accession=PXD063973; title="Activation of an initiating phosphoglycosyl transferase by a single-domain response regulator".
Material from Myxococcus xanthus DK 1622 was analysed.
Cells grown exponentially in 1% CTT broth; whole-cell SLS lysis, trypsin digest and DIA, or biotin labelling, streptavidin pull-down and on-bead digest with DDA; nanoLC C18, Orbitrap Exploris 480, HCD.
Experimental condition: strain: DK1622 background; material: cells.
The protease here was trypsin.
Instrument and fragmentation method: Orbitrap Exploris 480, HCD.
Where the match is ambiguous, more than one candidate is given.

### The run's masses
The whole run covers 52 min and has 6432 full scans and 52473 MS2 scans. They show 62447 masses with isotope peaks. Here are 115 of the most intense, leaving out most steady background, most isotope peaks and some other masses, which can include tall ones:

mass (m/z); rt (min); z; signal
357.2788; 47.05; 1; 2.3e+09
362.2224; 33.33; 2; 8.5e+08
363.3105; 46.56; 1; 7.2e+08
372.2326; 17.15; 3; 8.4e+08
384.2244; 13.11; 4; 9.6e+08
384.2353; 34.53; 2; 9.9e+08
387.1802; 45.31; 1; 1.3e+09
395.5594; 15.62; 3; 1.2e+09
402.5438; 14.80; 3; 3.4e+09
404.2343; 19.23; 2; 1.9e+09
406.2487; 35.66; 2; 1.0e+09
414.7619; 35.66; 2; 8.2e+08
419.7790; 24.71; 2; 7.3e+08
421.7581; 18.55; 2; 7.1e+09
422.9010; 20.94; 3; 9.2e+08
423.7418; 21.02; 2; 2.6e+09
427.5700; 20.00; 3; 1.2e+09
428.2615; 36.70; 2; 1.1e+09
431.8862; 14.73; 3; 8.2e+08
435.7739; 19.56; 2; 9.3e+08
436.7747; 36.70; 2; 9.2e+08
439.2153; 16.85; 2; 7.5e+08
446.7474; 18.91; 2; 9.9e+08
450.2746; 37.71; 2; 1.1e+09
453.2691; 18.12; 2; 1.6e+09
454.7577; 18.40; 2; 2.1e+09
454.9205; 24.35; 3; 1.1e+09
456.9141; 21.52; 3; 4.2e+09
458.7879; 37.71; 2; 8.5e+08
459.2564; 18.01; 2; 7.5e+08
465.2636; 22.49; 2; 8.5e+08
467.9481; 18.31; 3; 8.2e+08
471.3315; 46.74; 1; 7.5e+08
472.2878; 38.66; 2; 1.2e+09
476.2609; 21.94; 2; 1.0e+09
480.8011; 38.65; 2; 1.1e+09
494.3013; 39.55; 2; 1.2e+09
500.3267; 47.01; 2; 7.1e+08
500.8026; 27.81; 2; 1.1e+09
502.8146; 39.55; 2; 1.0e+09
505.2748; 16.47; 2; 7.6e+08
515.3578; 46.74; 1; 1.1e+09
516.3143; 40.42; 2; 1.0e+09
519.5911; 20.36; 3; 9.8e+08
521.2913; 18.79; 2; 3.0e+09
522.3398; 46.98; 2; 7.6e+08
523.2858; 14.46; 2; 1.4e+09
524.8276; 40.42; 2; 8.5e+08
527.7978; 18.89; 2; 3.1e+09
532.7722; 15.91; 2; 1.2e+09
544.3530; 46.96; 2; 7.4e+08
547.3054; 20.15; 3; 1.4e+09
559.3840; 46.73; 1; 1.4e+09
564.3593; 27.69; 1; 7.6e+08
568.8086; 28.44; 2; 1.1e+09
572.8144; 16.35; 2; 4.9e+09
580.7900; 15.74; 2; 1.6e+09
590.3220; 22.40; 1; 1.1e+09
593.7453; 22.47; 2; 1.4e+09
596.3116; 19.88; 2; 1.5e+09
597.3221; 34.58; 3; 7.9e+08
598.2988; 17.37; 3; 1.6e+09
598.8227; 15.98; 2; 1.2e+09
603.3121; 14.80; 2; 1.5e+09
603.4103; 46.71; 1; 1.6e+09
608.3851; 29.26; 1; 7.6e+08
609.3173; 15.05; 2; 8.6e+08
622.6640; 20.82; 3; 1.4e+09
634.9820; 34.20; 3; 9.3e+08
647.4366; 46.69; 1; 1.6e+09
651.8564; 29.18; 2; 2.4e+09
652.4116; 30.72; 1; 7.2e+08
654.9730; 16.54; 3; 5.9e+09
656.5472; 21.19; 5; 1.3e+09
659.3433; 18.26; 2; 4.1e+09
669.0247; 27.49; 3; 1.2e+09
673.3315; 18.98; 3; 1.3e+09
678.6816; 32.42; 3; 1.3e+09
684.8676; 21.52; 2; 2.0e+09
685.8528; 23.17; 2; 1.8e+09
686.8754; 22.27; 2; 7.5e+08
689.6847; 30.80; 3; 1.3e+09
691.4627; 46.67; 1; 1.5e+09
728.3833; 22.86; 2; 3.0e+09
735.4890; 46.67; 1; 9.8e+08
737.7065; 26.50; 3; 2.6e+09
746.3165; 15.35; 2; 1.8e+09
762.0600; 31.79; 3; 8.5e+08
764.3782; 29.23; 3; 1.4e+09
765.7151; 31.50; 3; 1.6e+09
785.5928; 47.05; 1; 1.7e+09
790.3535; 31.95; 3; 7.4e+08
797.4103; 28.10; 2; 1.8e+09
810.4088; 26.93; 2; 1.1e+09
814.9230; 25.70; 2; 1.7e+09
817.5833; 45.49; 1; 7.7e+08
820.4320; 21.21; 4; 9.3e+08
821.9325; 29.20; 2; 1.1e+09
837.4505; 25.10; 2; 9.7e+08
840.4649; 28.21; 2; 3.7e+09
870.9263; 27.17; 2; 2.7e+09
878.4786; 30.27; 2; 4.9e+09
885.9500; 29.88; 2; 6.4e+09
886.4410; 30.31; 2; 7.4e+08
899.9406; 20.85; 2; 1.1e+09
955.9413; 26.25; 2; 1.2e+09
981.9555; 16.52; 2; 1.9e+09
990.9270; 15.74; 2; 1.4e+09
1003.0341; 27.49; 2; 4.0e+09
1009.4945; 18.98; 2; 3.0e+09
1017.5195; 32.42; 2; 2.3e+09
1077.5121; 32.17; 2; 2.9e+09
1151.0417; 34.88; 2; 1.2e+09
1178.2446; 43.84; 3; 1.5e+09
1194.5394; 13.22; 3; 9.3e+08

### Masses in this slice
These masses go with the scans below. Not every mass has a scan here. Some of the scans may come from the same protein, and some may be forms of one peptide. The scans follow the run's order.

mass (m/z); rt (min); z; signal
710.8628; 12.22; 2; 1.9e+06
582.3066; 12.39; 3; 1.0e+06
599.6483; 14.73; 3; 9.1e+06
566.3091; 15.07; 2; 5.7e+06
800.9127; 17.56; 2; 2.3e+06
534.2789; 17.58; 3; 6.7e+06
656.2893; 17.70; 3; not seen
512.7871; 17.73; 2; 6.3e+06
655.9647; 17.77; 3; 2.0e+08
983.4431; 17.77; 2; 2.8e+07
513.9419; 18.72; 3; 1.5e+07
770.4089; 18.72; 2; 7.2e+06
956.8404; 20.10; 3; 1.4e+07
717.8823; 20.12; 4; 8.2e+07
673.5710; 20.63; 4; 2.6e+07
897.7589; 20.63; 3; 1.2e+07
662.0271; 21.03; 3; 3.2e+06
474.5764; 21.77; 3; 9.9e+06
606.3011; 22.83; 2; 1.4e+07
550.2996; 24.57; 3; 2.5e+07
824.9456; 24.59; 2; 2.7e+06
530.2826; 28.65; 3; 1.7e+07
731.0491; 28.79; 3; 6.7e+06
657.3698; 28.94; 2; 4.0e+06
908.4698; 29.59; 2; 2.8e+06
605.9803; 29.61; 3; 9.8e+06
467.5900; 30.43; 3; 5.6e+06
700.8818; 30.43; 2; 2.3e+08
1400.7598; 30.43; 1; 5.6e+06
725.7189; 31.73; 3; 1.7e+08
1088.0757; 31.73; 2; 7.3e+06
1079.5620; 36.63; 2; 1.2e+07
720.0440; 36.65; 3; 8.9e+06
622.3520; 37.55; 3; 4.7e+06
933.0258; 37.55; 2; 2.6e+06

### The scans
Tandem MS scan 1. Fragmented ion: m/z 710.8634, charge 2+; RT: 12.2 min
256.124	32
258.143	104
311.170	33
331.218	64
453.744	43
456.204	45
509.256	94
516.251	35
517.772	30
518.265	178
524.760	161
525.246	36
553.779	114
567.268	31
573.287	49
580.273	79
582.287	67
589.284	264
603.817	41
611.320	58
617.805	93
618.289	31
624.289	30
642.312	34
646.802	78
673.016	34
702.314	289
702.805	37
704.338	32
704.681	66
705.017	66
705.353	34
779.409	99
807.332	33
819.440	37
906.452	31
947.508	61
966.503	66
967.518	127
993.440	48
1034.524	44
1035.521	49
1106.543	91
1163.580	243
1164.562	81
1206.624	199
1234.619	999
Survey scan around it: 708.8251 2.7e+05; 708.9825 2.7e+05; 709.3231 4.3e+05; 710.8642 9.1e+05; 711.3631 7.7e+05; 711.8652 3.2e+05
Identified fragments: {"1234.619": "b14", "1163.580": "b13", "1206.624": "a14", "553.779": "y12-H2O++", "258.143": "y3", "779.409": "b9", "509.256": "b12-NH3++", "617.805": "b14++", "1106.543": "y12-H2O", "582.287": "b13++", "966.503": "y10", "947.508": "b11", "611.320": "b7", "573.287": "b13-H2O++", "1035.521": "b12 iso1", "456.204": "y5-H2O", "1034.524": "b12", "642.312": "y7", "624.289": "y7-H2O", "517.772": "b12++"}
Putative peptide: GAPASARPAPASEAPA
P(correct): 85%
Runners-up: none of these, 15%

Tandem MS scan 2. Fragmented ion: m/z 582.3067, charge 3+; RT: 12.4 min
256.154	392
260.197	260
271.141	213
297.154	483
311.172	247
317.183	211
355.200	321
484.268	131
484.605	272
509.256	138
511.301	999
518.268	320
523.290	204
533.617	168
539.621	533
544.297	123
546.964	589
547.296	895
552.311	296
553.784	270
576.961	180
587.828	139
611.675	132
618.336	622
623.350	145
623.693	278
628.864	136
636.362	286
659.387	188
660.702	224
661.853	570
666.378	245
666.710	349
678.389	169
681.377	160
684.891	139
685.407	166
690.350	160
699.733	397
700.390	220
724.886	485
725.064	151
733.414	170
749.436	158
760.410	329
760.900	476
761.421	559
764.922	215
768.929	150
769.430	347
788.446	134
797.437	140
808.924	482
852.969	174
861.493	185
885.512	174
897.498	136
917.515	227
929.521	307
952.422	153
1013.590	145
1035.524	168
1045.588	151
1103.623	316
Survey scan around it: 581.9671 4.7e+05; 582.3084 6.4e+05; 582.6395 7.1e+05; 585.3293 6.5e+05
Identified fragments: {"511.301": "y5", "539.621": "y17+++", "724.886": "y15++", "297.154": "b4", "808.924": "y17++", "256.154": "y5++", "760.410": "y16++", "681.377": "y14++", "509.256": "b12-NH3++"}
Putative peptide: GAPASARPAPASEAPAARP
P(correct): 60%
Runners-up: none of these, 40%

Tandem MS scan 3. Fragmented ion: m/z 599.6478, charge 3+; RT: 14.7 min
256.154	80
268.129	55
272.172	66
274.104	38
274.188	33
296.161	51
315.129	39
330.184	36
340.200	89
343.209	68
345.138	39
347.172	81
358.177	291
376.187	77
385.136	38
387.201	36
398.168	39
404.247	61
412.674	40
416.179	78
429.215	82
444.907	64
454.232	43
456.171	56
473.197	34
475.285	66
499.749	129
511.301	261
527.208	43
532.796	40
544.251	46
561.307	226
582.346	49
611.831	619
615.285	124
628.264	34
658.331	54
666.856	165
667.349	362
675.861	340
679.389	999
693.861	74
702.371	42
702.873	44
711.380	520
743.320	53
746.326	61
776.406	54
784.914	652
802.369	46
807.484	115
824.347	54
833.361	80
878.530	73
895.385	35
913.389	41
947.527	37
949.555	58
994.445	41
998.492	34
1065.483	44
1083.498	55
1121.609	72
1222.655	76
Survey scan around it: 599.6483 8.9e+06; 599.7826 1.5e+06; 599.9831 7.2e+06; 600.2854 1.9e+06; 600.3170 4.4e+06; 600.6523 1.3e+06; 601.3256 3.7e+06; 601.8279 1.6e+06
Identified fragments: {"679.389": "y7", "784.914": "y16++", "611.831": "y13++", "711.380": "y15++", "667.349": "y14-NH3++", "675.861": "y14++", "358.177": "b3-H2O", "511.301": "y5", "561.307": "y12++", "666.856": "y14-H2O++", "807.484": "y8", "340.200": "y7++", "429.215": "b4-H2O", "347.172": "int. FAQ", "256.154": "y5++", "376.187": "b3", "1222.655": "y13", "878.530": "y9", "1121.609": "y12", "343.209": "y3", "475.285": "y10++", "404.247": "y8++", "949.555": "y10", "702.873": "y15-NH3++", "702.371": "y15-H2O++", "532.796": "y11++", "315.129": "int. GDAA", "345.138": "int. TGDA", "274.104": "int. TGD"}
Putative peptide: EVFAQTGDAAKPAPAPAR
P(correct): 99%

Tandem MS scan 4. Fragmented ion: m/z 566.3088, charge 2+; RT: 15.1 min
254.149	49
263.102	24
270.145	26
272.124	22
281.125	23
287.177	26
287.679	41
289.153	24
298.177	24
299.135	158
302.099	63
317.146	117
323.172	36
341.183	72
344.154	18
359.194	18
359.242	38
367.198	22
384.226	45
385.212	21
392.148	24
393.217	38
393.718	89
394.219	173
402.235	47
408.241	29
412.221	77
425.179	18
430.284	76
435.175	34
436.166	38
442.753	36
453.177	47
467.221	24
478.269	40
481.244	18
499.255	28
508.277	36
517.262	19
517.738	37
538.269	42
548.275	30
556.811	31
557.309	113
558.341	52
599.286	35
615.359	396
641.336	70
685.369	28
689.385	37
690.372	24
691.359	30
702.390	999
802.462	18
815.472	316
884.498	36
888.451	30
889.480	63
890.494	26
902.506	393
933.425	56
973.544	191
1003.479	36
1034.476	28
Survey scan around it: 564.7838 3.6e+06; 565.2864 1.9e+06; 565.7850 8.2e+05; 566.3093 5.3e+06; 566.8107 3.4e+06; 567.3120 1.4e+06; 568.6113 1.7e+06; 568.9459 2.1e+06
Identified fragments: {"702.390": "y7", "615.359": "y6", "902.506": "y9", "815.472": "y8", "973.544": "y10", "299.135": "b4-H2O", "317.146": "b4", "557.309": "p-H2O++", "412.221": "b5-H2O", "558.341": "y5", "384.226": "int. QAIA", "478.269": "y10-H2O++", "359.242": "y3", "884.498": "y9-H2O", "442.753": "y9-H2O++", "408.241": "y8++", "685.369": "y7-NH3", "499.255": "b6-H2O", "289.153": "a4", "517.262": "b6", "359.194": "int. ASLS", "344.154": "int. SGQA"}
Putative peptide: SAASLSGQAIAR
P(correct): 99%

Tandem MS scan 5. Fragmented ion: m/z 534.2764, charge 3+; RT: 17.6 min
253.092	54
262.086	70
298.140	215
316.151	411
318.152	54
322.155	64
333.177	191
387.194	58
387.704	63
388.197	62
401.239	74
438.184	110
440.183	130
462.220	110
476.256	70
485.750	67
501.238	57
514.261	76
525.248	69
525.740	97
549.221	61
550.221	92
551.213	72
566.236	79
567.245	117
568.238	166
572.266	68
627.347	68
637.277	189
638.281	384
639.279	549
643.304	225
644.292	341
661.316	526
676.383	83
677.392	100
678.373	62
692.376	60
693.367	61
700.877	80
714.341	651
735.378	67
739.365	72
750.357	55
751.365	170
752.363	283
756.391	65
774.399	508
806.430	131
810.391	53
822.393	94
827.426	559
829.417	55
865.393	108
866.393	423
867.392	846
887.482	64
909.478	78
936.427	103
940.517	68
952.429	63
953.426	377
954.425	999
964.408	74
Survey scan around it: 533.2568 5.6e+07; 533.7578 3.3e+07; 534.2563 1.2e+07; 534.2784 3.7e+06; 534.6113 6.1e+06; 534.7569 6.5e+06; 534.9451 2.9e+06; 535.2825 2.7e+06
Identified fragments: {"714.341": "b8", "827.426": "b9", "661.316": "y6", "774.399": "y7", "316.151": "y3-NH3", "644.292": "y6-NH3", "643.304": "b7", "333.177": "y3", "462.220": "y4", "700.877": "y14++", "572.266": "b6", "940.517": "b10", "756.391": "y7-H2O", "322.155": "b7++", "887.482": "y8", "387.704": "y7++", "810.391": "b9-NH3"}
Putative peptide: AEGDKAAAILQAEGEK
P(correct): 99%
Probably mixed in: LSDLAQC[Carbamidomethyl]MK (2+, m/z 533.26): y3 438.184, y5 637.277, y7 865.393, y8 952.429

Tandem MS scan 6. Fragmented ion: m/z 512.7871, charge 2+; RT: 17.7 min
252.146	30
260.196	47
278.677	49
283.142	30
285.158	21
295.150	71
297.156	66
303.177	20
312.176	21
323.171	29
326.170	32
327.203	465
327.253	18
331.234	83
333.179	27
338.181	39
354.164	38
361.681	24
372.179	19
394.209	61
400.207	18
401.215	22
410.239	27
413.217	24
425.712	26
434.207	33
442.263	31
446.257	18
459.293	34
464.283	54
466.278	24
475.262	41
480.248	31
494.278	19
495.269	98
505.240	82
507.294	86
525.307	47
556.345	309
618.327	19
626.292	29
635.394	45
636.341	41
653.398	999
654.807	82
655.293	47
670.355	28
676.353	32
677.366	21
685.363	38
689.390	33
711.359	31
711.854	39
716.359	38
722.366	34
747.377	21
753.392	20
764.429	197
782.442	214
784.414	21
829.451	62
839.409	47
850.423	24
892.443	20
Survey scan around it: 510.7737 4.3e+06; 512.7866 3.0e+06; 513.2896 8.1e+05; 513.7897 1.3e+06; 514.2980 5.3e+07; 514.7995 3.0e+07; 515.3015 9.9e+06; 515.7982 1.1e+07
Identified fragments: {"653.398": "y6", "327.203": "y6++", "556.345": "y5", "782.442": "y7", "764.429": "y7-H2O", "507.294": "int. PPQAI", "331.234": "y3", "297.156": "int. PQA", "394.209": "int. PPQA", "278.677": "y5++", "260.196": "y2", "354.164": "b3-H2O", "459.293": "y4", "442.263": "y4-NH3", "323.171": "int. PPQ", "410.239": "int. PQAI", "372.179": "b3"}
Putative peptide: EIEPPQAIK
P(correct): 99%

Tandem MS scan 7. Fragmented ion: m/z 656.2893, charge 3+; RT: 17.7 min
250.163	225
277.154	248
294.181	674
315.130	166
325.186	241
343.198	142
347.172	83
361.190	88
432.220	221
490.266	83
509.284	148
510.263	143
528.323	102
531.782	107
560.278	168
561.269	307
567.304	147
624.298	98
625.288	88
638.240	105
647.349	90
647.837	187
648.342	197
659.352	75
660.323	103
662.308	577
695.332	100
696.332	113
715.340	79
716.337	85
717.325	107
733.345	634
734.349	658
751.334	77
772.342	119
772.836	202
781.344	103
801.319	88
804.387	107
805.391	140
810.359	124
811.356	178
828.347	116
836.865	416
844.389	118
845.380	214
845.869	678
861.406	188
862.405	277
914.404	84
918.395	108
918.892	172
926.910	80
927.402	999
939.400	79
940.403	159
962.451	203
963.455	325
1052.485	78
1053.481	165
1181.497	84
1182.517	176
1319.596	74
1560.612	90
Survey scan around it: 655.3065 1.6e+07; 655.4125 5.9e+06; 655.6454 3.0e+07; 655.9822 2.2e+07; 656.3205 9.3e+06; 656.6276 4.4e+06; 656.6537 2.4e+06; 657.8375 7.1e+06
Identified fragments: {"927.402": "y15++", "845.869": "y14++", "294.181": "y2", "836.865": "y14-H2O++", "277.154": "b2", "772.836": "y13-NH3++", "811.356": "y7", "1182.517": "y10", "918.892": "y15-NH3++", "1053.481": "y9", "940.403": "y8", "510.263": "y4", "772.342": "y13-H2O++", "828.347": "b14-H2O++", "696.332": "y6", "918.395": "y15-H2O++", "717.325": "y12++", "781.344": "y13++", "625.288": "y5", "914.404": "b7", "1319.596": "y11"}
Putative peptide: IYEQNHELEDADTN[Deamidated]FK
P(correct): 90%

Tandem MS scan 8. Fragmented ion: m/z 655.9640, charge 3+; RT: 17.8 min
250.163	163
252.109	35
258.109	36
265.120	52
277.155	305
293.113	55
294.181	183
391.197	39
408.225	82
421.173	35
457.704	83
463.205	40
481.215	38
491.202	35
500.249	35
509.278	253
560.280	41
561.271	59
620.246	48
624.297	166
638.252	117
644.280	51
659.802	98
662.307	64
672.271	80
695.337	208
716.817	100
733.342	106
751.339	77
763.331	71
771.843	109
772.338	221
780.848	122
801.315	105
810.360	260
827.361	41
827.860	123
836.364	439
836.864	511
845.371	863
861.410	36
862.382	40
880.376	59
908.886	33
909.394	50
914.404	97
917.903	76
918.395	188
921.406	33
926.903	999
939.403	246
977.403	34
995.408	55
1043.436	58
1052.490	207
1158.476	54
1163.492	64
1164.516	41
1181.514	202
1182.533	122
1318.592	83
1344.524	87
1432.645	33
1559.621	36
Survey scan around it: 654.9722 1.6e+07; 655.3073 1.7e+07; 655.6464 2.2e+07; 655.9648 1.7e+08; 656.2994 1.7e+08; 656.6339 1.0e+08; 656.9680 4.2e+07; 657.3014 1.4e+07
Relative to scan 7, the neutral mass is about 0.98 Da lighter. Recurring here: that scan's b2, b7 and y2. Shifted by that mass, divided by the ion's charge: scan 7's y4 to 509.278, y5 to 624.297, y9 to 1052.490, y11 to 1318.592, y13++ to 780.848.
Identified fragments: {"926.903": "y15++", "845.371": "y14++", "836.864": "b14++", "836.364": "y14-H2O++", "277.155": "b2", "810.360": "y7", "509.278": "y4", "939.403": "y8", "772.338": "y13-NH3++", "695.337": "y6", "1052.490": "y9", "1181.514": "y10", "918.395": "y15-NH3++", "294.181": "y2", "624.297": "y5", "827.860": "b14-H2O++", "780.848": "y13++", "771.843": "y13-H2O++", "716.817": "y12++", "659.802": "y11++", "914.404": "b7", "1318.592": "y11", "457.704": "b7++", "408.225": "y3", "917.903": "y15-H2O++", "293.113": "int. YE", "265.120": "int. YE-CO", "1164.516": "y10-NH3", "391.197": "y3-NH3", "258.109": "int. EQ", "421.173": "int. YEQ", "252.109": "int. NH", "1432.645": "y12", "921.406": "y8-H2O"}
Putative peptide: IYEQNHELEDADTNFK
P(correct): 99%

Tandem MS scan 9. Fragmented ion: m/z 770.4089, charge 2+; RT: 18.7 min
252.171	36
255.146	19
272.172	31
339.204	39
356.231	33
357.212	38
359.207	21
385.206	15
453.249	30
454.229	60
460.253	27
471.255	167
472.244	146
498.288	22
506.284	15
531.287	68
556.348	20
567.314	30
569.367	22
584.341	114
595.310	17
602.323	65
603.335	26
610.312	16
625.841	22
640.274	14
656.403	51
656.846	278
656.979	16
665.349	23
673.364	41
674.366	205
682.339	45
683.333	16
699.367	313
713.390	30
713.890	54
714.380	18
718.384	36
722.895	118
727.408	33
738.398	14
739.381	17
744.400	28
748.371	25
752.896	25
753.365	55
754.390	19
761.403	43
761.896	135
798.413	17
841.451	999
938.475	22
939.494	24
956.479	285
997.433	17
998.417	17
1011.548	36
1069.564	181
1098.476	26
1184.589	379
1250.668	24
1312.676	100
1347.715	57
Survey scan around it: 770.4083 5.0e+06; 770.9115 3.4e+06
Identified fragments: {"841.451": "y9", "1184.589": "y12", "699.367": "b6", "956.479": "y10", "656.846": "y13++", "1069.564": "y11", "471.255": "b4", "761.896": "p-NH3++", "584.341": "b5", "1312.676": "y13", "531.287": "y5", "602.323": "y6", "454.229": "b4-NH3", "682.339": "b6-NH3", "761.403": "p-H2O++", "673.364": "y7", "339.204": "b3-NH3", "357.212": "int. LKD", "356.231": "b3", "272.172": "y2", "453.249": "b4-H2O", "567.314": "b5-NH3", "713.390": "y14++", "744.400": "y8", "460.253": "y4", "938.475": "y10-H2O", "359.207": "y3", "556.348": "a5", "255.146": "y2-NH3"}
Putative peptide: NLKDLDPAAAATSPR
P(correct): 99%

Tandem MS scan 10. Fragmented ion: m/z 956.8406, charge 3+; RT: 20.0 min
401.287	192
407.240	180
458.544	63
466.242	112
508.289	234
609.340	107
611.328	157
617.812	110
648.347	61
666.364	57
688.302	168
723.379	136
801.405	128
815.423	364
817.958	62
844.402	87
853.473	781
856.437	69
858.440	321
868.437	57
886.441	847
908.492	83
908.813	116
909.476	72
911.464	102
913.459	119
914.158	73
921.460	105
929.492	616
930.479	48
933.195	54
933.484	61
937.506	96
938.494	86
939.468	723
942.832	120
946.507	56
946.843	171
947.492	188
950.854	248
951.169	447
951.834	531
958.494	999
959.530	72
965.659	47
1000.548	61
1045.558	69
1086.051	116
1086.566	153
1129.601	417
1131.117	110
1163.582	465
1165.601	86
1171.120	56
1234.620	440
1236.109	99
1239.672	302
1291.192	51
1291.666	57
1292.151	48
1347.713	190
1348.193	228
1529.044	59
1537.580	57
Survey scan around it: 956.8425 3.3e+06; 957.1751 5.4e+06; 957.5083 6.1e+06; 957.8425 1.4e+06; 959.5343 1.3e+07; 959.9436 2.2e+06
Relative to scan 1, this peptide measures about 1447.79 Da heavier. The peaks in common include that scan's b7, b11, b13, b14 and b14++.
Identified fragments: {"853.473": "y18++", "929.492": "y9", "1163.582": "b13", "951.169": "p-NH3+++", "1234.620": "b14", "1129.601": "y24++", "815.423": "b18++", "1239.672": "y13", "950.854": "p-H2O+++", "401.287": "y3", "1347.713": "b30++", "947.492": "b11", "611.328": "b7", "1086.051": "b25++", "617.812": "b14++", "914.158": "y29+++", "909.476": "y19-NH3++", "1045.558": "y22++", "817.958": "y17++", "1000.548": "y10", "930.479": "b11-NH3"}
Putative peptide: GAPASARPAPASEAPAARPAAASGSPAELLR
P(correct): 90%

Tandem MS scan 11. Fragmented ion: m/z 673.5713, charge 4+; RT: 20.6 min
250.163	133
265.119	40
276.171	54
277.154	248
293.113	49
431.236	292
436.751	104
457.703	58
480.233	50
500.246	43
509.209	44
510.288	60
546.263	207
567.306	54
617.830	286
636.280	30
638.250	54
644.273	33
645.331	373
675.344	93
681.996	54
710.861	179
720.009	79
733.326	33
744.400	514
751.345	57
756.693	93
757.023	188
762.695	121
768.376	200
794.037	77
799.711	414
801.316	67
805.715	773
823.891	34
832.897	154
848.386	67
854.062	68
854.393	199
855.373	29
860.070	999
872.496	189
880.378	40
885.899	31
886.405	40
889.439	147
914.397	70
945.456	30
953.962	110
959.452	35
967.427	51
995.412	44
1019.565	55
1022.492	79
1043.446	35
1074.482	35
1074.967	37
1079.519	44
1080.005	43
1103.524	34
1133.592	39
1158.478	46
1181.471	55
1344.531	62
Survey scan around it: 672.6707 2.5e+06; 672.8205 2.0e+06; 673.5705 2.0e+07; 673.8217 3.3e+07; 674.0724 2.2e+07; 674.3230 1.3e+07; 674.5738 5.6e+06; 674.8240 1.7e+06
Against scan 8, this peptide measures about 725.39 Da heavier. The peaks in common include that scan's b2, b7 and b7++. Moved by the same mass, divided by the ion's charge: scan 8's y2 to 1019.565 (y9 here), y11++ to 1022.492 (y18++ here), y12++ to 1079.519 (y19++ here).
Identified fragments: {"860.070": "y22+++", "805.715": "y21+++", "744.400": "y7", "645.331": "y6", "431.236": "y4", "617.830": "y11++", "277.154": "b2", "546.263": "y5", "768.376": "y14++", "872.496": "y8", "710.861": "y13++", "832.897": "y15++", "889.439": "y16++", "762.695": "y20+++", "953.962": "y17++", "436.751": "y8++", "675.344": "y12++", "720.009": "y19+++", "1022.492": "y18++", "914.397": "b7", "510.288": "y9++", "457.703": "b7++", "1019.565": "y9", "276.171": "int. FK", "681.996": "y18+++", "567.306": "y10++", "293.113": "int. YE", "509.209": "int. EQNH", "1079.519": "y19++", "265.119": "y5-NH3++", "886.405": "a7", "823.891": "y15-H2O++", "636.280": "b10++"}
Putative peptide: IYEQNHELEDADTNFKVVDAQGR
P(correct): 99%

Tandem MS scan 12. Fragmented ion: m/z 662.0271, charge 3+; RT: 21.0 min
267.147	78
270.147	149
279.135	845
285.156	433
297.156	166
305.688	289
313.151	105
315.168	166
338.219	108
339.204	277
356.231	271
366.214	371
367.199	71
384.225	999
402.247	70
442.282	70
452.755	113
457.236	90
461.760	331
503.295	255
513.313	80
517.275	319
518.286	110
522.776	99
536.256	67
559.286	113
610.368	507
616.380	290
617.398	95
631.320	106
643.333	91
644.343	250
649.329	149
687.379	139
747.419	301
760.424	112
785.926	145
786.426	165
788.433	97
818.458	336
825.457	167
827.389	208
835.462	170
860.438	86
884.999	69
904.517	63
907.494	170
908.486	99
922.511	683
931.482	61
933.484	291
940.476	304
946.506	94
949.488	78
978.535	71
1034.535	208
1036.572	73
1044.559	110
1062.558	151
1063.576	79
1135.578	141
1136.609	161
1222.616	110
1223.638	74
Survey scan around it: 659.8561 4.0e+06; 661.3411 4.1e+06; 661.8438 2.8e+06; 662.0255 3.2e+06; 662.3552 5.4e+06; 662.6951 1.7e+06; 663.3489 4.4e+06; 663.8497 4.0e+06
Identified fragments: {"922.511": "y10", "610.368": "y6", "461.760": "y10++", "305.688": "y6++", "339.204": "int. PAVA", "835.462": "y17++", "825.457": "y9", "315.168": "b3", "297.156": "b3-H2O", "786.426": "y16++ iso1", "1062.558": "b10", "270.147": "int. TPA", "649.329": "int. PEHATL", "785.926": "y16++", "452.755": "y10-H2O++", "1044.559": "b10-H2O", "313.151": "int. PGGT", "522.776": "b10-H2O++", "513.313": "y5", "949.488": "b9", "442.282": "y4", "884.999": "y18++", "904.517": "y10-H2O"}
Putative peptide: NTVVPEHATLPGGTPAVAPR
P(correct): 90%
Probably mixed in: PTIRDDEIPSATGIPSSAR (3+, m/z 661.68): y5 517.275, y7 687.379, y8 788.433, b7 827.389, b8 940.476

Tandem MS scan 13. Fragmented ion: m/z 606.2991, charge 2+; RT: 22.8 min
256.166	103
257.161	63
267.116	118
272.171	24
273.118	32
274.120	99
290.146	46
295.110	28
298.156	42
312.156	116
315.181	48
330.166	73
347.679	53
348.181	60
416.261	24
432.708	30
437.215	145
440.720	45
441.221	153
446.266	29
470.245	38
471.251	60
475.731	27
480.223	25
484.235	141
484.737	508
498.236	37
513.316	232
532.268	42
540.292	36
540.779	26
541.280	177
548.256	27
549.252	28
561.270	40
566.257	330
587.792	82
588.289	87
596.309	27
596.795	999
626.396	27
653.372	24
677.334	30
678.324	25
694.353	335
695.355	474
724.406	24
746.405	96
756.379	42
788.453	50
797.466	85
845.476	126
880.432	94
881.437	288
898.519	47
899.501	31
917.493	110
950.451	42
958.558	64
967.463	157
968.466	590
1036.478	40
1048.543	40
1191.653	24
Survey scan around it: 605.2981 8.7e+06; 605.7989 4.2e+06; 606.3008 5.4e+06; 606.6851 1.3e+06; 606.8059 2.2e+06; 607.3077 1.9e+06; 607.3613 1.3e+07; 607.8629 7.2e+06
Identified fragments: {"267.116": "a2", "917.493": "y8", "788.453": "y7", "1048.543": "y9", "899.501": "y8-H2O", "446.266": "y4", "295.110": "b2"}
Putative peptide: YMETLQELGK
P(correct): 90%
Probably mixed in: ELSWKEFDR (2+, m/z 605.30): y2 290.146, b3 330.166, y3 437.215, y4 566.257, y5 694.353, y6 880.432, y7 967.463

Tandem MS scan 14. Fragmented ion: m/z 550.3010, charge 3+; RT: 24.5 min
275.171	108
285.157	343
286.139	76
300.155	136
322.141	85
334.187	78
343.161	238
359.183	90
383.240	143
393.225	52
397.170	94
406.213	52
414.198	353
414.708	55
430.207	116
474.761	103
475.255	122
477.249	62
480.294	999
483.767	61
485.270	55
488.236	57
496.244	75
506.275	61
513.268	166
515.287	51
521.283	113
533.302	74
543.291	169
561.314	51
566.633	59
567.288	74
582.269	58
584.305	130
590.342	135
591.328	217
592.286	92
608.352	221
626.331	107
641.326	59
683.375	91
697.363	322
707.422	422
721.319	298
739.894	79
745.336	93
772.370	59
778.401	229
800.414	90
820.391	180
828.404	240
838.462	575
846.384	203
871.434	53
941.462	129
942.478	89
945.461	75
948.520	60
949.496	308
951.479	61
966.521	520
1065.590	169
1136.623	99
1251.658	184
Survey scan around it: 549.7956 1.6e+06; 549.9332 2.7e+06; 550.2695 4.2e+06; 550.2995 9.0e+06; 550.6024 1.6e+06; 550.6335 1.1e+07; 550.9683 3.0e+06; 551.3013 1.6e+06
Identified fragments: {"480.294": "y4", "838.462": "y7", "966.521": "y8", "707.422": "y6", "414.198": "int. NLDA", "285.157": "b3", "949.496": "y8-NH3", "343.161": "int. NLD", "608.352": "y5", "591.328": "y5-NH3", "1251.658": "y11", "1065.590": "y9", "513.268": "b5", "383.240": "y3", "300.155": "int. LDA", "584.305": "b6", "475.255": "y8-NH3++", "626.331": "y11++", "1136.623": "y10", "683.375": "b7", "942.478": "b9", "739.894": "y13++", "334.187": "int. PHV", "286.139": "int. DAV", "496.244": "b5-NH3", "533.302": "y9++", "483.767": "y8++", "485.270": "a5"}
Putative peptide: AVNLDAVQMVQPHVK
P(correct): 99%

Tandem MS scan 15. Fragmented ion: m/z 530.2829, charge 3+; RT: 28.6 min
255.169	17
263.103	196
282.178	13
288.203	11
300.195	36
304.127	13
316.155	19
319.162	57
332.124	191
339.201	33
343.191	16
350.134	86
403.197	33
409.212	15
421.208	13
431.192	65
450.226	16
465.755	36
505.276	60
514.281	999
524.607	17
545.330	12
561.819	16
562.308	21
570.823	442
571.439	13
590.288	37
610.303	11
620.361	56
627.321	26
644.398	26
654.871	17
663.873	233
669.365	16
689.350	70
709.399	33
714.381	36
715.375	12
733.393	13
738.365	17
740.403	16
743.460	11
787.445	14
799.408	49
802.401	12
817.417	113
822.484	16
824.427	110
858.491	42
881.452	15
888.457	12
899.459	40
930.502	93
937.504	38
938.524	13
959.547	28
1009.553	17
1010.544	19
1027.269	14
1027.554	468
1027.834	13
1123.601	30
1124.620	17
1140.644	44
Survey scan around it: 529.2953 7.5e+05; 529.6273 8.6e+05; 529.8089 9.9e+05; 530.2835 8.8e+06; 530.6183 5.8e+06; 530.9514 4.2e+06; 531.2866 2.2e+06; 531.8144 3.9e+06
Identified fragments: {"514.281": "y9++", "1027.554": "y9", "570.823": "y10++", "663.873": "y12++", "263.103": "b2", "332.124": "b3-H2O", "817.417": "y7", "930.502": "y8", "350.134": "b3", "431.192": "b4-H2O", "505.276": "y9-H2O++", "319.162": "y3", "620.361": "y11++", "799.408": "y7-H2O", "1140.644": "y10", "590.288": "y5", "300.195": "int. SVL", "465.755": "y8++", "339.201": "int. PLQ", "709.399": "int. PLQVRD", "562.308": "y10-NH3++", "524.607": "p-NH3+++", "654.871": "y12-H2O++", "1009.553": "y9-H2O", "561.819": "y10-H2O++", "409.212": "y7++"}
Putative peptide: DFSVLPLQVRDDGK
P(correct): 99%
Probably mixed in: VTDVVGDLLK (2+, m/z 529.81): y5 545.330, y6 644.398, y8 858.491, y9 959.547

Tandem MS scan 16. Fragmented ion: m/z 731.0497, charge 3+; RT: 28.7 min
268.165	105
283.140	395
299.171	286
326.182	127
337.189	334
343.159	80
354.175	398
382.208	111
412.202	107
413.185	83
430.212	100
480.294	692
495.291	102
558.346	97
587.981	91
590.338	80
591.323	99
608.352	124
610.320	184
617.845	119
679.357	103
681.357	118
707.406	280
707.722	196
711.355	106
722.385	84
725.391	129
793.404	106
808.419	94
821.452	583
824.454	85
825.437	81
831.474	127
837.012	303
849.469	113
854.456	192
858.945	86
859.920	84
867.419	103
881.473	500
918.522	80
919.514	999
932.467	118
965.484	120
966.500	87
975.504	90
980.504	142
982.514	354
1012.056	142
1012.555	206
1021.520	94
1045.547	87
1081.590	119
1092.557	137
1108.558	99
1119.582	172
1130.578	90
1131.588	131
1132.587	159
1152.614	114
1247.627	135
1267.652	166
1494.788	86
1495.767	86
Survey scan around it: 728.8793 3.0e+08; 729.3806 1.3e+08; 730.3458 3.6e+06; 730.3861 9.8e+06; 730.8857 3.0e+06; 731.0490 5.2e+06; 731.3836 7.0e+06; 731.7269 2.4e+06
Identified fragments: {"480.294": "y4", "881.473": "y16++", "982.514": "y8", "299.171": "b3", "854.456": "y7", "610.320": "int. PAVNLD", "1267.652": "y11", "1092.557": "b11-H2O", "608.352": "y5", "965.484": "y8-NH3", "1081.590": "y9", "1152.614": "y10", "849.469": "y16-CH4SO++", "382.208": "int. PAVN", "412.202": "b4-H2O", "793.404": "b8-H2O", "268.165": "int. PAV", "679.357": "b7-H2O", "495.291": "int. PAVNL", "430.212": "b4", "591.323": "y5-NH3", "1021.520": "b10-H2O", "975.504": "y18++", "966.500": "y18-H2O++", "1494.788": "y13", "413.185": "b4-NH3", "343.159": "int. NLD", "918.522": "y8-CH4SO"}
Putative peptide: QLGMPAVNLDAVQM[Oxidation]VQPHVK
P(correct): 99%

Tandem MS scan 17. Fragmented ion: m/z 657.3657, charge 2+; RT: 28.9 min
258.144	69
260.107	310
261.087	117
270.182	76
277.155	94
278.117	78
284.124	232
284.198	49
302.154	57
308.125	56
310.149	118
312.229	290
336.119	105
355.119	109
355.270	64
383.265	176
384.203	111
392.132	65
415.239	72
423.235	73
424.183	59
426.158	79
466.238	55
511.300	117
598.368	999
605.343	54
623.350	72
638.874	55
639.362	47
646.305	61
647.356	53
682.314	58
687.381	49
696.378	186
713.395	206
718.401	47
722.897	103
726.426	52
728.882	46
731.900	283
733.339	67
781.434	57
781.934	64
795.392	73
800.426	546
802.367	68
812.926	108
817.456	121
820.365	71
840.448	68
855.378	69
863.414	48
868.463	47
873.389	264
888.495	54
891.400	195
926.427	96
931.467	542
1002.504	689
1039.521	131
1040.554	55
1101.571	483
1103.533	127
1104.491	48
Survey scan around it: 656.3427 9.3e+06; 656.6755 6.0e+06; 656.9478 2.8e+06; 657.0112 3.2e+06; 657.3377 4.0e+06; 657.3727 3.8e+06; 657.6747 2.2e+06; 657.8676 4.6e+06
Identified fragments: {"598.368": "y5", "1002.504": "y9", "800.426": "y7", "931.467": "y8", "1101.571": "y10", "312.229": "b3", "713.395": "y6", "383.265": "b4", "270.182": "int. VVA", "355.270": "a4", "302.154": "int. VAM", "1040.554": "b10", "466.238": "y8++"}
Putative peptide: LVVAMSDPLNVR
P(correct): 99%

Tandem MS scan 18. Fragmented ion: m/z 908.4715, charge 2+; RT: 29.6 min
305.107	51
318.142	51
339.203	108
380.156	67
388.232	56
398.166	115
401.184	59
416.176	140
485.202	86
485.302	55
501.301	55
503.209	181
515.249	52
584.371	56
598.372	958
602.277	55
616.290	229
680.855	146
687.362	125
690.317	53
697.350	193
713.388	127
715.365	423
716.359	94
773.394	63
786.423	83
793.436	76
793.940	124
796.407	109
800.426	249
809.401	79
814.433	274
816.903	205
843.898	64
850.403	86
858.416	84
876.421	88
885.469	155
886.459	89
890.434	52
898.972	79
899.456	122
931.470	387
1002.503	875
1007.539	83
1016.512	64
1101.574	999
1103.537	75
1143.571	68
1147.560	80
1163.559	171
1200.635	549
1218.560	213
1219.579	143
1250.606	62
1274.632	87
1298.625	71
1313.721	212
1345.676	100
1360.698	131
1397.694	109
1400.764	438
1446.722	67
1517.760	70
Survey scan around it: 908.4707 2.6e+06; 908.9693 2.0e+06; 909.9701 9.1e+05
Relative to scan 17, the neutral mass is about 502.21 Da heavier. Recurring here: scan 17's y5, y6, y7, y8, y9 and y10. Moved by the same mass: scan 17's b3 to 814.433 (b8 here), b4 to 885.469 (b9 here).
Identified fragments: {"1101.574": "y10", "598.372": "y5", "1002.503": "y9", "1200.635": "y11", "1400.764": "y13", "715.365": "b7", "931.470": "y8", "814.433": "b8", "800.426": "y7", "616.290": "b6", "1218.560": "b12", "1313.721": "y12", "697.350": "b7-H2O", "503.209": "b5", "885.469": "b9", "416.176": "b4", "713.388": "y6", "687.362": "a7", "793.940": "y15++ iso1", "899.456": "p-H2O++", "398.166": "b4-H2O", "796.407": "b8-H2O", "485.202": "b5-H2O", "793.436": "y15++", "1103.537": "b11", "1016.512": "b10", "388.232": "y3"}
Putative peptide: DDGKSLVVAMSDPLNVR
P(correct): 99%

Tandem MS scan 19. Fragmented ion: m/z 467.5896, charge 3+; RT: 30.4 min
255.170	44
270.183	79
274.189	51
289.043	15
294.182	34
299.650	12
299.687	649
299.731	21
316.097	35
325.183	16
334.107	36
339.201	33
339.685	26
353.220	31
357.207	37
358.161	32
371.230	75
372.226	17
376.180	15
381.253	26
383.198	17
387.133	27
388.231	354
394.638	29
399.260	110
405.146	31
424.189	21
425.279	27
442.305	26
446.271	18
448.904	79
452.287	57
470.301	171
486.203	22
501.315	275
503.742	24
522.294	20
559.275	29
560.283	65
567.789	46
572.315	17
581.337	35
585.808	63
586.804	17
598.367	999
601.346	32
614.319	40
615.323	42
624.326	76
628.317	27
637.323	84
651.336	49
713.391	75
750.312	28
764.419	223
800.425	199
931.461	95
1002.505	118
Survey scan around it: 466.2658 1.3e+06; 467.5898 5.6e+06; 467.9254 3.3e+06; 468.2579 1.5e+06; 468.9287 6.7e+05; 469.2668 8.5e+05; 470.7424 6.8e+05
Against scan 17, this peptide measures about 87.03 Da heavier. The peaks in common include that scan's y5, y6, y7, y8 and y9. Moved by the same mass: scan 17's b3 to 399.260 (b4 here), b4 to 470.301 (b5 here).
Identified fragments: {"598.367": "y5", "299.687": "y5++", "388.231": "y3", "501.315": "y4", "800.425": "y7", "470.301": "b5", "1002.505": "y9", "399.260": "b4", "931.461": "y8", "270.183": "int. VVA", "713.391": "y6", "452.287": "b5-H2O", "274.189": "y2", "334.107": "int. MSD", "316.097": "int. MSD-H2O", "581.337": "y5-NH3", "405.146": "int. AMSD", "442.305": "a5", "381.253": "b4-H2O"}
Putative peptide: SLVVAMSDPLNVR
P(correct): 99%

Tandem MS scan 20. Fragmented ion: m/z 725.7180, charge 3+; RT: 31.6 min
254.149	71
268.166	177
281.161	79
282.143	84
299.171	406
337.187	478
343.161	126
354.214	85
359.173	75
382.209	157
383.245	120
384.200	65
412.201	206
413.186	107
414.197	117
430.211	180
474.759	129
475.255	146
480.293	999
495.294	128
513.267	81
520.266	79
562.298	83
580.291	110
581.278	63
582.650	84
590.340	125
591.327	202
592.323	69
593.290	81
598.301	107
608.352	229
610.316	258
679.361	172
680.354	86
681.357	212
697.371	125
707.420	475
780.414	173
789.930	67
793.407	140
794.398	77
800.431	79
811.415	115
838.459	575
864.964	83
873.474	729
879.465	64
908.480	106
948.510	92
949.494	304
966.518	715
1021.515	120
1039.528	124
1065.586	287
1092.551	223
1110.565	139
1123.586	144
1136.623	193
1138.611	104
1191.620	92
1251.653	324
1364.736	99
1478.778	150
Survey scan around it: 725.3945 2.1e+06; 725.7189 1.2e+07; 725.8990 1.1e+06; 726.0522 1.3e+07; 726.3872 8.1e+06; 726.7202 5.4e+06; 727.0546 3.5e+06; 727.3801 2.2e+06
Relative to scan 16, this peptide measures about 16.00 Da lighter. Shared peaks include that scan's b3, b4, y4 and y5. Moved by the same mass: that scan's y7 to 838.459, y8 to 966.518, y9 to 1065.586, y10 to 1136.623, y11 to 1251.653.
Identified fragments: {"480.293": "y4", "873.474": "y16++", "966.518": "y8", "838.459": "y7", "707.420": "y6", "299.171": "b3", "1251.653": "y11", "949.494": "y8-NH3", "1065.586": "y9", "610.316": "int. PAVNLD", "608.352": "y5", "1092.551": "b11-H2O", "412.201": "b4-H2O", "591.327": "y5-NH3", "1136.623": "y10", "430.211": "b4", "268.166": "int. PAV", "780.414": "y14-H2O++", "679.361": "b7-H2O", "382.209": "int. PAVN", "1478.778": "y13", "475.255": "y8-NH3++", "793.407": "b8-H2O", "1110.565": "b11", "495.294": "int. PAVNL", "343.161": "int. NLD", "697.371": "b7", "1039.528": "b10", "1021.515": "b10-H2O", "414.197": "int. NLDA", "811.415": "b8", "580.291": "b6-H2O", "413.186": "b4-NH3", "598.301": "b6", "1364.736": "y12", "1191.620": "b12-H2O", "354.214": "y6++", "282.143": "b3-NH3", "864.964": "y16-NH3++", "281.161": "b3-H2O", "359.173": "int. VQM", "581.278": "b6-NH3"}
Putative peptide: QLGMPAVNLDAVQMVQPHVK
P(correct): 99%

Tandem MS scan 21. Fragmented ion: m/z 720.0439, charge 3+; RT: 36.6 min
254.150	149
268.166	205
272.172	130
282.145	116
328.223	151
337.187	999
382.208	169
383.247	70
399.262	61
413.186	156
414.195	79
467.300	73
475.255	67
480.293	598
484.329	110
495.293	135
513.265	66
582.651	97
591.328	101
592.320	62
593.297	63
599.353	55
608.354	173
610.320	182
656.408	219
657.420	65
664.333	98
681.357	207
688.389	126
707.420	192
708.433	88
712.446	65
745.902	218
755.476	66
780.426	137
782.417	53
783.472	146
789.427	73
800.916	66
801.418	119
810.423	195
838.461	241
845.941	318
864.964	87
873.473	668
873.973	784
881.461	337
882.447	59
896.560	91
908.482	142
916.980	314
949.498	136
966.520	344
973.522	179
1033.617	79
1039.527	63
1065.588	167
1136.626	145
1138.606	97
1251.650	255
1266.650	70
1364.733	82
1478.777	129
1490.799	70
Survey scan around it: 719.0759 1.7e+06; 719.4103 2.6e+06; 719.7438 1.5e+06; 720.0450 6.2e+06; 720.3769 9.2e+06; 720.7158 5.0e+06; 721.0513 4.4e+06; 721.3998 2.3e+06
Compared with scan 20, the neutral mass is about 17.02 Da lighter. The peaks in common include scan 20's y7, y8, y9, y10, y11, y12, y13 and y16++. Moved by the same mass: that scan's b3 to 282.145, b4 to 413.186.
Identified fragments: {"873.973": "y16++ iso1", "873.473": "y16++", "480.293": "y4", "966.520": "y8", "1251.650": "y11", "838.461": "y7", "268.166": "int. PAV", "707.420": "y6", "610.320": "int. PAVNLD", "608.354": "y5", "382.208": "int. PAVN", "1065.588": "y9", "413.186": "b4", "254.150": "a3", "1136.626": "y10", "780.426": "y14-H2O++", "949.498": "y8-NH3", "495.293": "int. PAVNL", "1478.777": "y13", "282.145": "b3", "591.328": "y5-NH3", "864.964": "y16-NH3++", "1364.733": "y12", "789.427": "y14++", "475.255": "y8-NH3++"}
Putative peptide: [Gln->pyro-Glu]-QLGMPAVNLDAVQMVQPHVK
P(correct): 99%

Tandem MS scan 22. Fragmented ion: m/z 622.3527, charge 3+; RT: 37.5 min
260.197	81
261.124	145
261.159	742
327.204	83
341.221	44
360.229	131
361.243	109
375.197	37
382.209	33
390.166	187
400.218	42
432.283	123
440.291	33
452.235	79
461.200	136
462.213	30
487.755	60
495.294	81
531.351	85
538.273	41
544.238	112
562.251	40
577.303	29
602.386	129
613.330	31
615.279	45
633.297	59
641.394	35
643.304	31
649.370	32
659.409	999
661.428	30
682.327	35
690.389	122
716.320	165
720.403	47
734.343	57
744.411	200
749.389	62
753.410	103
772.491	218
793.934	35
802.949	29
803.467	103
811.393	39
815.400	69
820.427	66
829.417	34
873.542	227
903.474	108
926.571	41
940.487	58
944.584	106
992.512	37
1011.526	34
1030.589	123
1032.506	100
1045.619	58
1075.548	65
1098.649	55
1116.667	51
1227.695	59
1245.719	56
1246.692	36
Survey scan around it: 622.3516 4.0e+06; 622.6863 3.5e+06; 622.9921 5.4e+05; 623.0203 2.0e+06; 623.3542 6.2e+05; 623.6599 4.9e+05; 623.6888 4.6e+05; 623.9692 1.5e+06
Identified fragments: {"659.409": "y7", "261.159": "b2", "873.542": "y9", "772.491": "y8", "744.411": "y15-H2O++", "390.166": "int. PYE", "261.124": "int. PY", "461.200": "int. PYEA", "360.229": "b3", "602.386": "y6", "432.283": "y4", "361.243": "y3", "944.584": "y10", "753.410": "y15++", "531.351": "y5", "260.197": "y2", "820.427": "b7", "1075.548": "b10-H2O", "749.389": "b6", "1227.695": "y13-H2O", "1045.619": "y11", "1245.719": "y13", "1098.649": "y12-H2O", "1116.667": "y12", "341.221": "int. LGAV", "926.571": "y10-H2O", "562.251": "int. PYEAT", "992.512": "b9", "641.394": "y7-H2O", "802.949": "y16++"}
Putative peptide: IFVPYEATATLGAVATLK
P(correct): 99%
Probably mixed in: LVNLILMDAIK (2+, m/z 621.88): b3 327.204, y5 577.303, y6 690.389, y7 803.467

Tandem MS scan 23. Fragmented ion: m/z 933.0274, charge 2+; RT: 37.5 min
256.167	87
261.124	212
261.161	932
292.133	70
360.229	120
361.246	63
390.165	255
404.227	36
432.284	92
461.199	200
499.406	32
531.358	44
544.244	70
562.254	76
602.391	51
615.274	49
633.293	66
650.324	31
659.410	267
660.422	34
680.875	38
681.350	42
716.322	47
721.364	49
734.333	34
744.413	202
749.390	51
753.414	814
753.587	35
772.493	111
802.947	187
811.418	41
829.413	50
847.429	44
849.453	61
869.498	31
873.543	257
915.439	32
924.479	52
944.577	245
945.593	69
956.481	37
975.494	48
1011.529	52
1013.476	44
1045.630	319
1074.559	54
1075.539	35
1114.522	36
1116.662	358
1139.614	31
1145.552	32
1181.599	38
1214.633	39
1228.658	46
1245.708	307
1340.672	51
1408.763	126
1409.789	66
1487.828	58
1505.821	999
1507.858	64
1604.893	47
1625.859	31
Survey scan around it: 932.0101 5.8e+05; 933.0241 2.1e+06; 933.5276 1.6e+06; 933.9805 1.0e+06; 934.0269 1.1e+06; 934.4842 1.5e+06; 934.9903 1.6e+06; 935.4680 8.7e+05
The same neutral mass as scan 22, in a different charge state and at about the same time. The peaks in common include scan 22's y8, y9, y10, y11, y12, y13, y15++ and y16++.
Identified fragments: {"1505.821": "y15", "261.161": "b2", "753.414": "y15++", "1116.662": "y12", "1045.630": "y11", "1245.708": "y13", "659.410": "y7", "873.543": "y9", "390.165": "int. PYE", "944.577": "y10", "261.124": "int. PY", "744.413": "y15-H2O++", "802.947": "y16++", "1408.763": "y14", "360.229": "b3", "772.493": "y8", "432.284": "y4", "562.254": "int. PYEAT", "633.293": "int. PYEATA", "361.246": "y3", "1487.828": "y15-H2O", "602.391": "y6", "749.390": "b6", "1604.893": "y16", "531.358": "y5", "1075.539": "b10-H2O"}
Putative peptide: IFVPYEATATLGAVATLK
P(correct): 99%

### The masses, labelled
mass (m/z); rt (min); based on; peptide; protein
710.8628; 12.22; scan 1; GAPASARPAPASEAPA; General secretion pathway protein E, N-terminal domain protein (Q1D3E0)
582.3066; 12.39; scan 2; GAPASARPAPASEAPAARP (uncertain); General secretion pathway protein E, N-terminal domain protein (Q1D3E0), if the peptide is right
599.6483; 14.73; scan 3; EVFAQTGDAAKPAPAPAR; Protein QmcA (Q1D5A9)
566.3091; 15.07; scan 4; SAASLSGQAIAR; Protein QmcA (Q1D5A9)
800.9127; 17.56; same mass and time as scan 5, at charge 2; AEGDKAAAILQAEGEK; Protein QmcA (Q1D5A9)
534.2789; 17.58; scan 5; AEGDKAAAILQAEGEK; Protein QmcA (Q1D5A9)
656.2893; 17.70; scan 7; IYEQNHELEDADTN[Deamidated]FK; General secretion pathway protein E, N-terminal domain protein (Q1D3E0)
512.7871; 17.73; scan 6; EIEPPQAIK; Protein QmcA (Q1D5A9)
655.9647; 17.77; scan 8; IYEQNHELEDADTNFK; General secretion pathway protein E, N-terminal domain protein (Q1D3E0)
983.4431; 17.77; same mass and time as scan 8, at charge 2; IYEQNHELEDADTNFK; General secretion pathway protein E, N-terminal domain protein (Q1D3E0)
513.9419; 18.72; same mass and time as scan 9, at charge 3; NLKDLDPAAAATSPR; General secretion pathway protein E, N-terminal domain protein (Q1D3E0)
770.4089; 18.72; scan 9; NLKDLDPAAAATSPR; General secretion pathway protein E, N-terminal domain protein (Q1D3E0)
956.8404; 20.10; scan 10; GAPASARPAPASEAPAARPAAASGSPAELLR; General secretion pathway protein E, N-terminal domain protein (Q1D3E0)
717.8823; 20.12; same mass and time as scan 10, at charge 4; GAPASARPAPASEAPAARPAAASGSPAELLR; General secretion pathway protein E, N-terminal domain protein (Q1D3E0)
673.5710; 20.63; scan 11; IYEQNHELEDADTNFKVVDAQGR; General secretion pathway protein E, N-terminal domain protein (Q1D3E0)
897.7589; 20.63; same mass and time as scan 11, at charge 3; IYEQNHELEDADTNFKVVDAQGR; General secretion pathway protein E, N-terminal domain protein (Q1D3E0)
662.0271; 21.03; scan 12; NTVVPEHATLPGGTPAVAPR; Protein QmcA (Q1D5A9)
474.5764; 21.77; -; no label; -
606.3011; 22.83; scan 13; YMETLQELGK; Protein QmcA (Q1D5A9)
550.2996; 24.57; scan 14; AVNLDAVQMVQPHVK; General secretion pathway protein E, N-terminal domain protein (Q1D3E0)
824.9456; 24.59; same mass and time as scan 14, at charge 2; AVNLDAVQMVQPHVK; General secretion pathway protein E, N-terminal domain protein (Q1D3E0)
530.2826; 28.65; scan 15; DFSVLPLQVRDDGK; General secretion pathway protein E, N-terminal domain protein (Q1D3E0)
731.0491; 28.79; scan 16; QLGMPAVNLDAVQM[Oxidation]VQPHVK; General secretion pathway protein E, N-terminal domain protein (Q1D3E0)
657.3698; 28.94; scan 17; LVVAMSDPLNVR; General secretion pathway protein E, N-terminal domain protein (Q1D3E0)
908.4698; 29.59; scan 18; DDGKSLVVAMSDPLNVR; General secretion pathway protein E, N-terminal domain protein (Q1D3E0)
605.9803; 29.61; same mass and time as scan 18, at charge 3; DDGKSLVVAMSDPLNVR; General secretion pathway protein E, N-terminal domain protein (Q1D3E0)
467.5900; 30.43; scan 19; SLVVAMSDPLNVR; General secretion pathway protein E, N-terminal domain protein (Q1D3E0)
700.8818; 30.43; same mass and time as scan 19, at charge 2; SLVVAMSDPLNVR; General secretion pathway protein E, N-terminal domain protein (Q1D3E0)
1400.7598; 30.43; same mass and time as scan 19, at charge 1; SLVVAMSDPLNVR; General secretion pathway protein E, N-terminal domain protein (Q1D3E0)
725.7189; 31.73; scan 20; QLGMPAVNLDAVQMVQPHVK; General secretion pathway protein E, N-terminal domain protein (Q1D3E0)
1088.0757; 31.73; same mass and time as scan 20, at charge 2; QLGMPAVNLDAVQMVQPHVK; General secretion pathway protein E, N-terminal domain protein (Q1D3E0)
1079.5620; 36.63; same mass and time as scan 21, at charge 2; [Gln->pyro-Glu]-QLGMPAVNLDAVQMVQPHVK; General secretion pathway protein E, N-terminal domain protein (Q1D3E0)
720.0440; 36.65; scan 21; [Gln->pyro-Glu]-QLGMPAVNLDAVQMVQPHVK; General secretion pathway protein E, N-terminal domain protein (Q1D3E0)
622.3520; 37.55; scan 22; IFVPYEATATLGAVATLK; Protein QmcA (Q1D5A9)
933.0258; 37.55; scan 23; IFVPYEATATLGAVATLK; Protein QmcA (Q1D5A9)

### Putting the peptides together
- Scans 1, 7, 8, 9, 10, 11, 14, 15, 16, 17, 18, 19, 20 and 21: 11 peptides of General secretion pathway protein E, N-terminal domain protein (MXAN_4667, Q1D3E0). These scans cover residues 57-76, 86-112, 142-164 and 169-214 of its 251 residues. Scan 2 may belong here too.
- Scans 3, 4, 5, 6, 12, 13, 22 and 23: 7 peptides of Protein QmcA (MXAN_3984, Q1D5A9). These scans cover residues 176-184, 204-219, 276-285 and 290-357 of its 368 residues.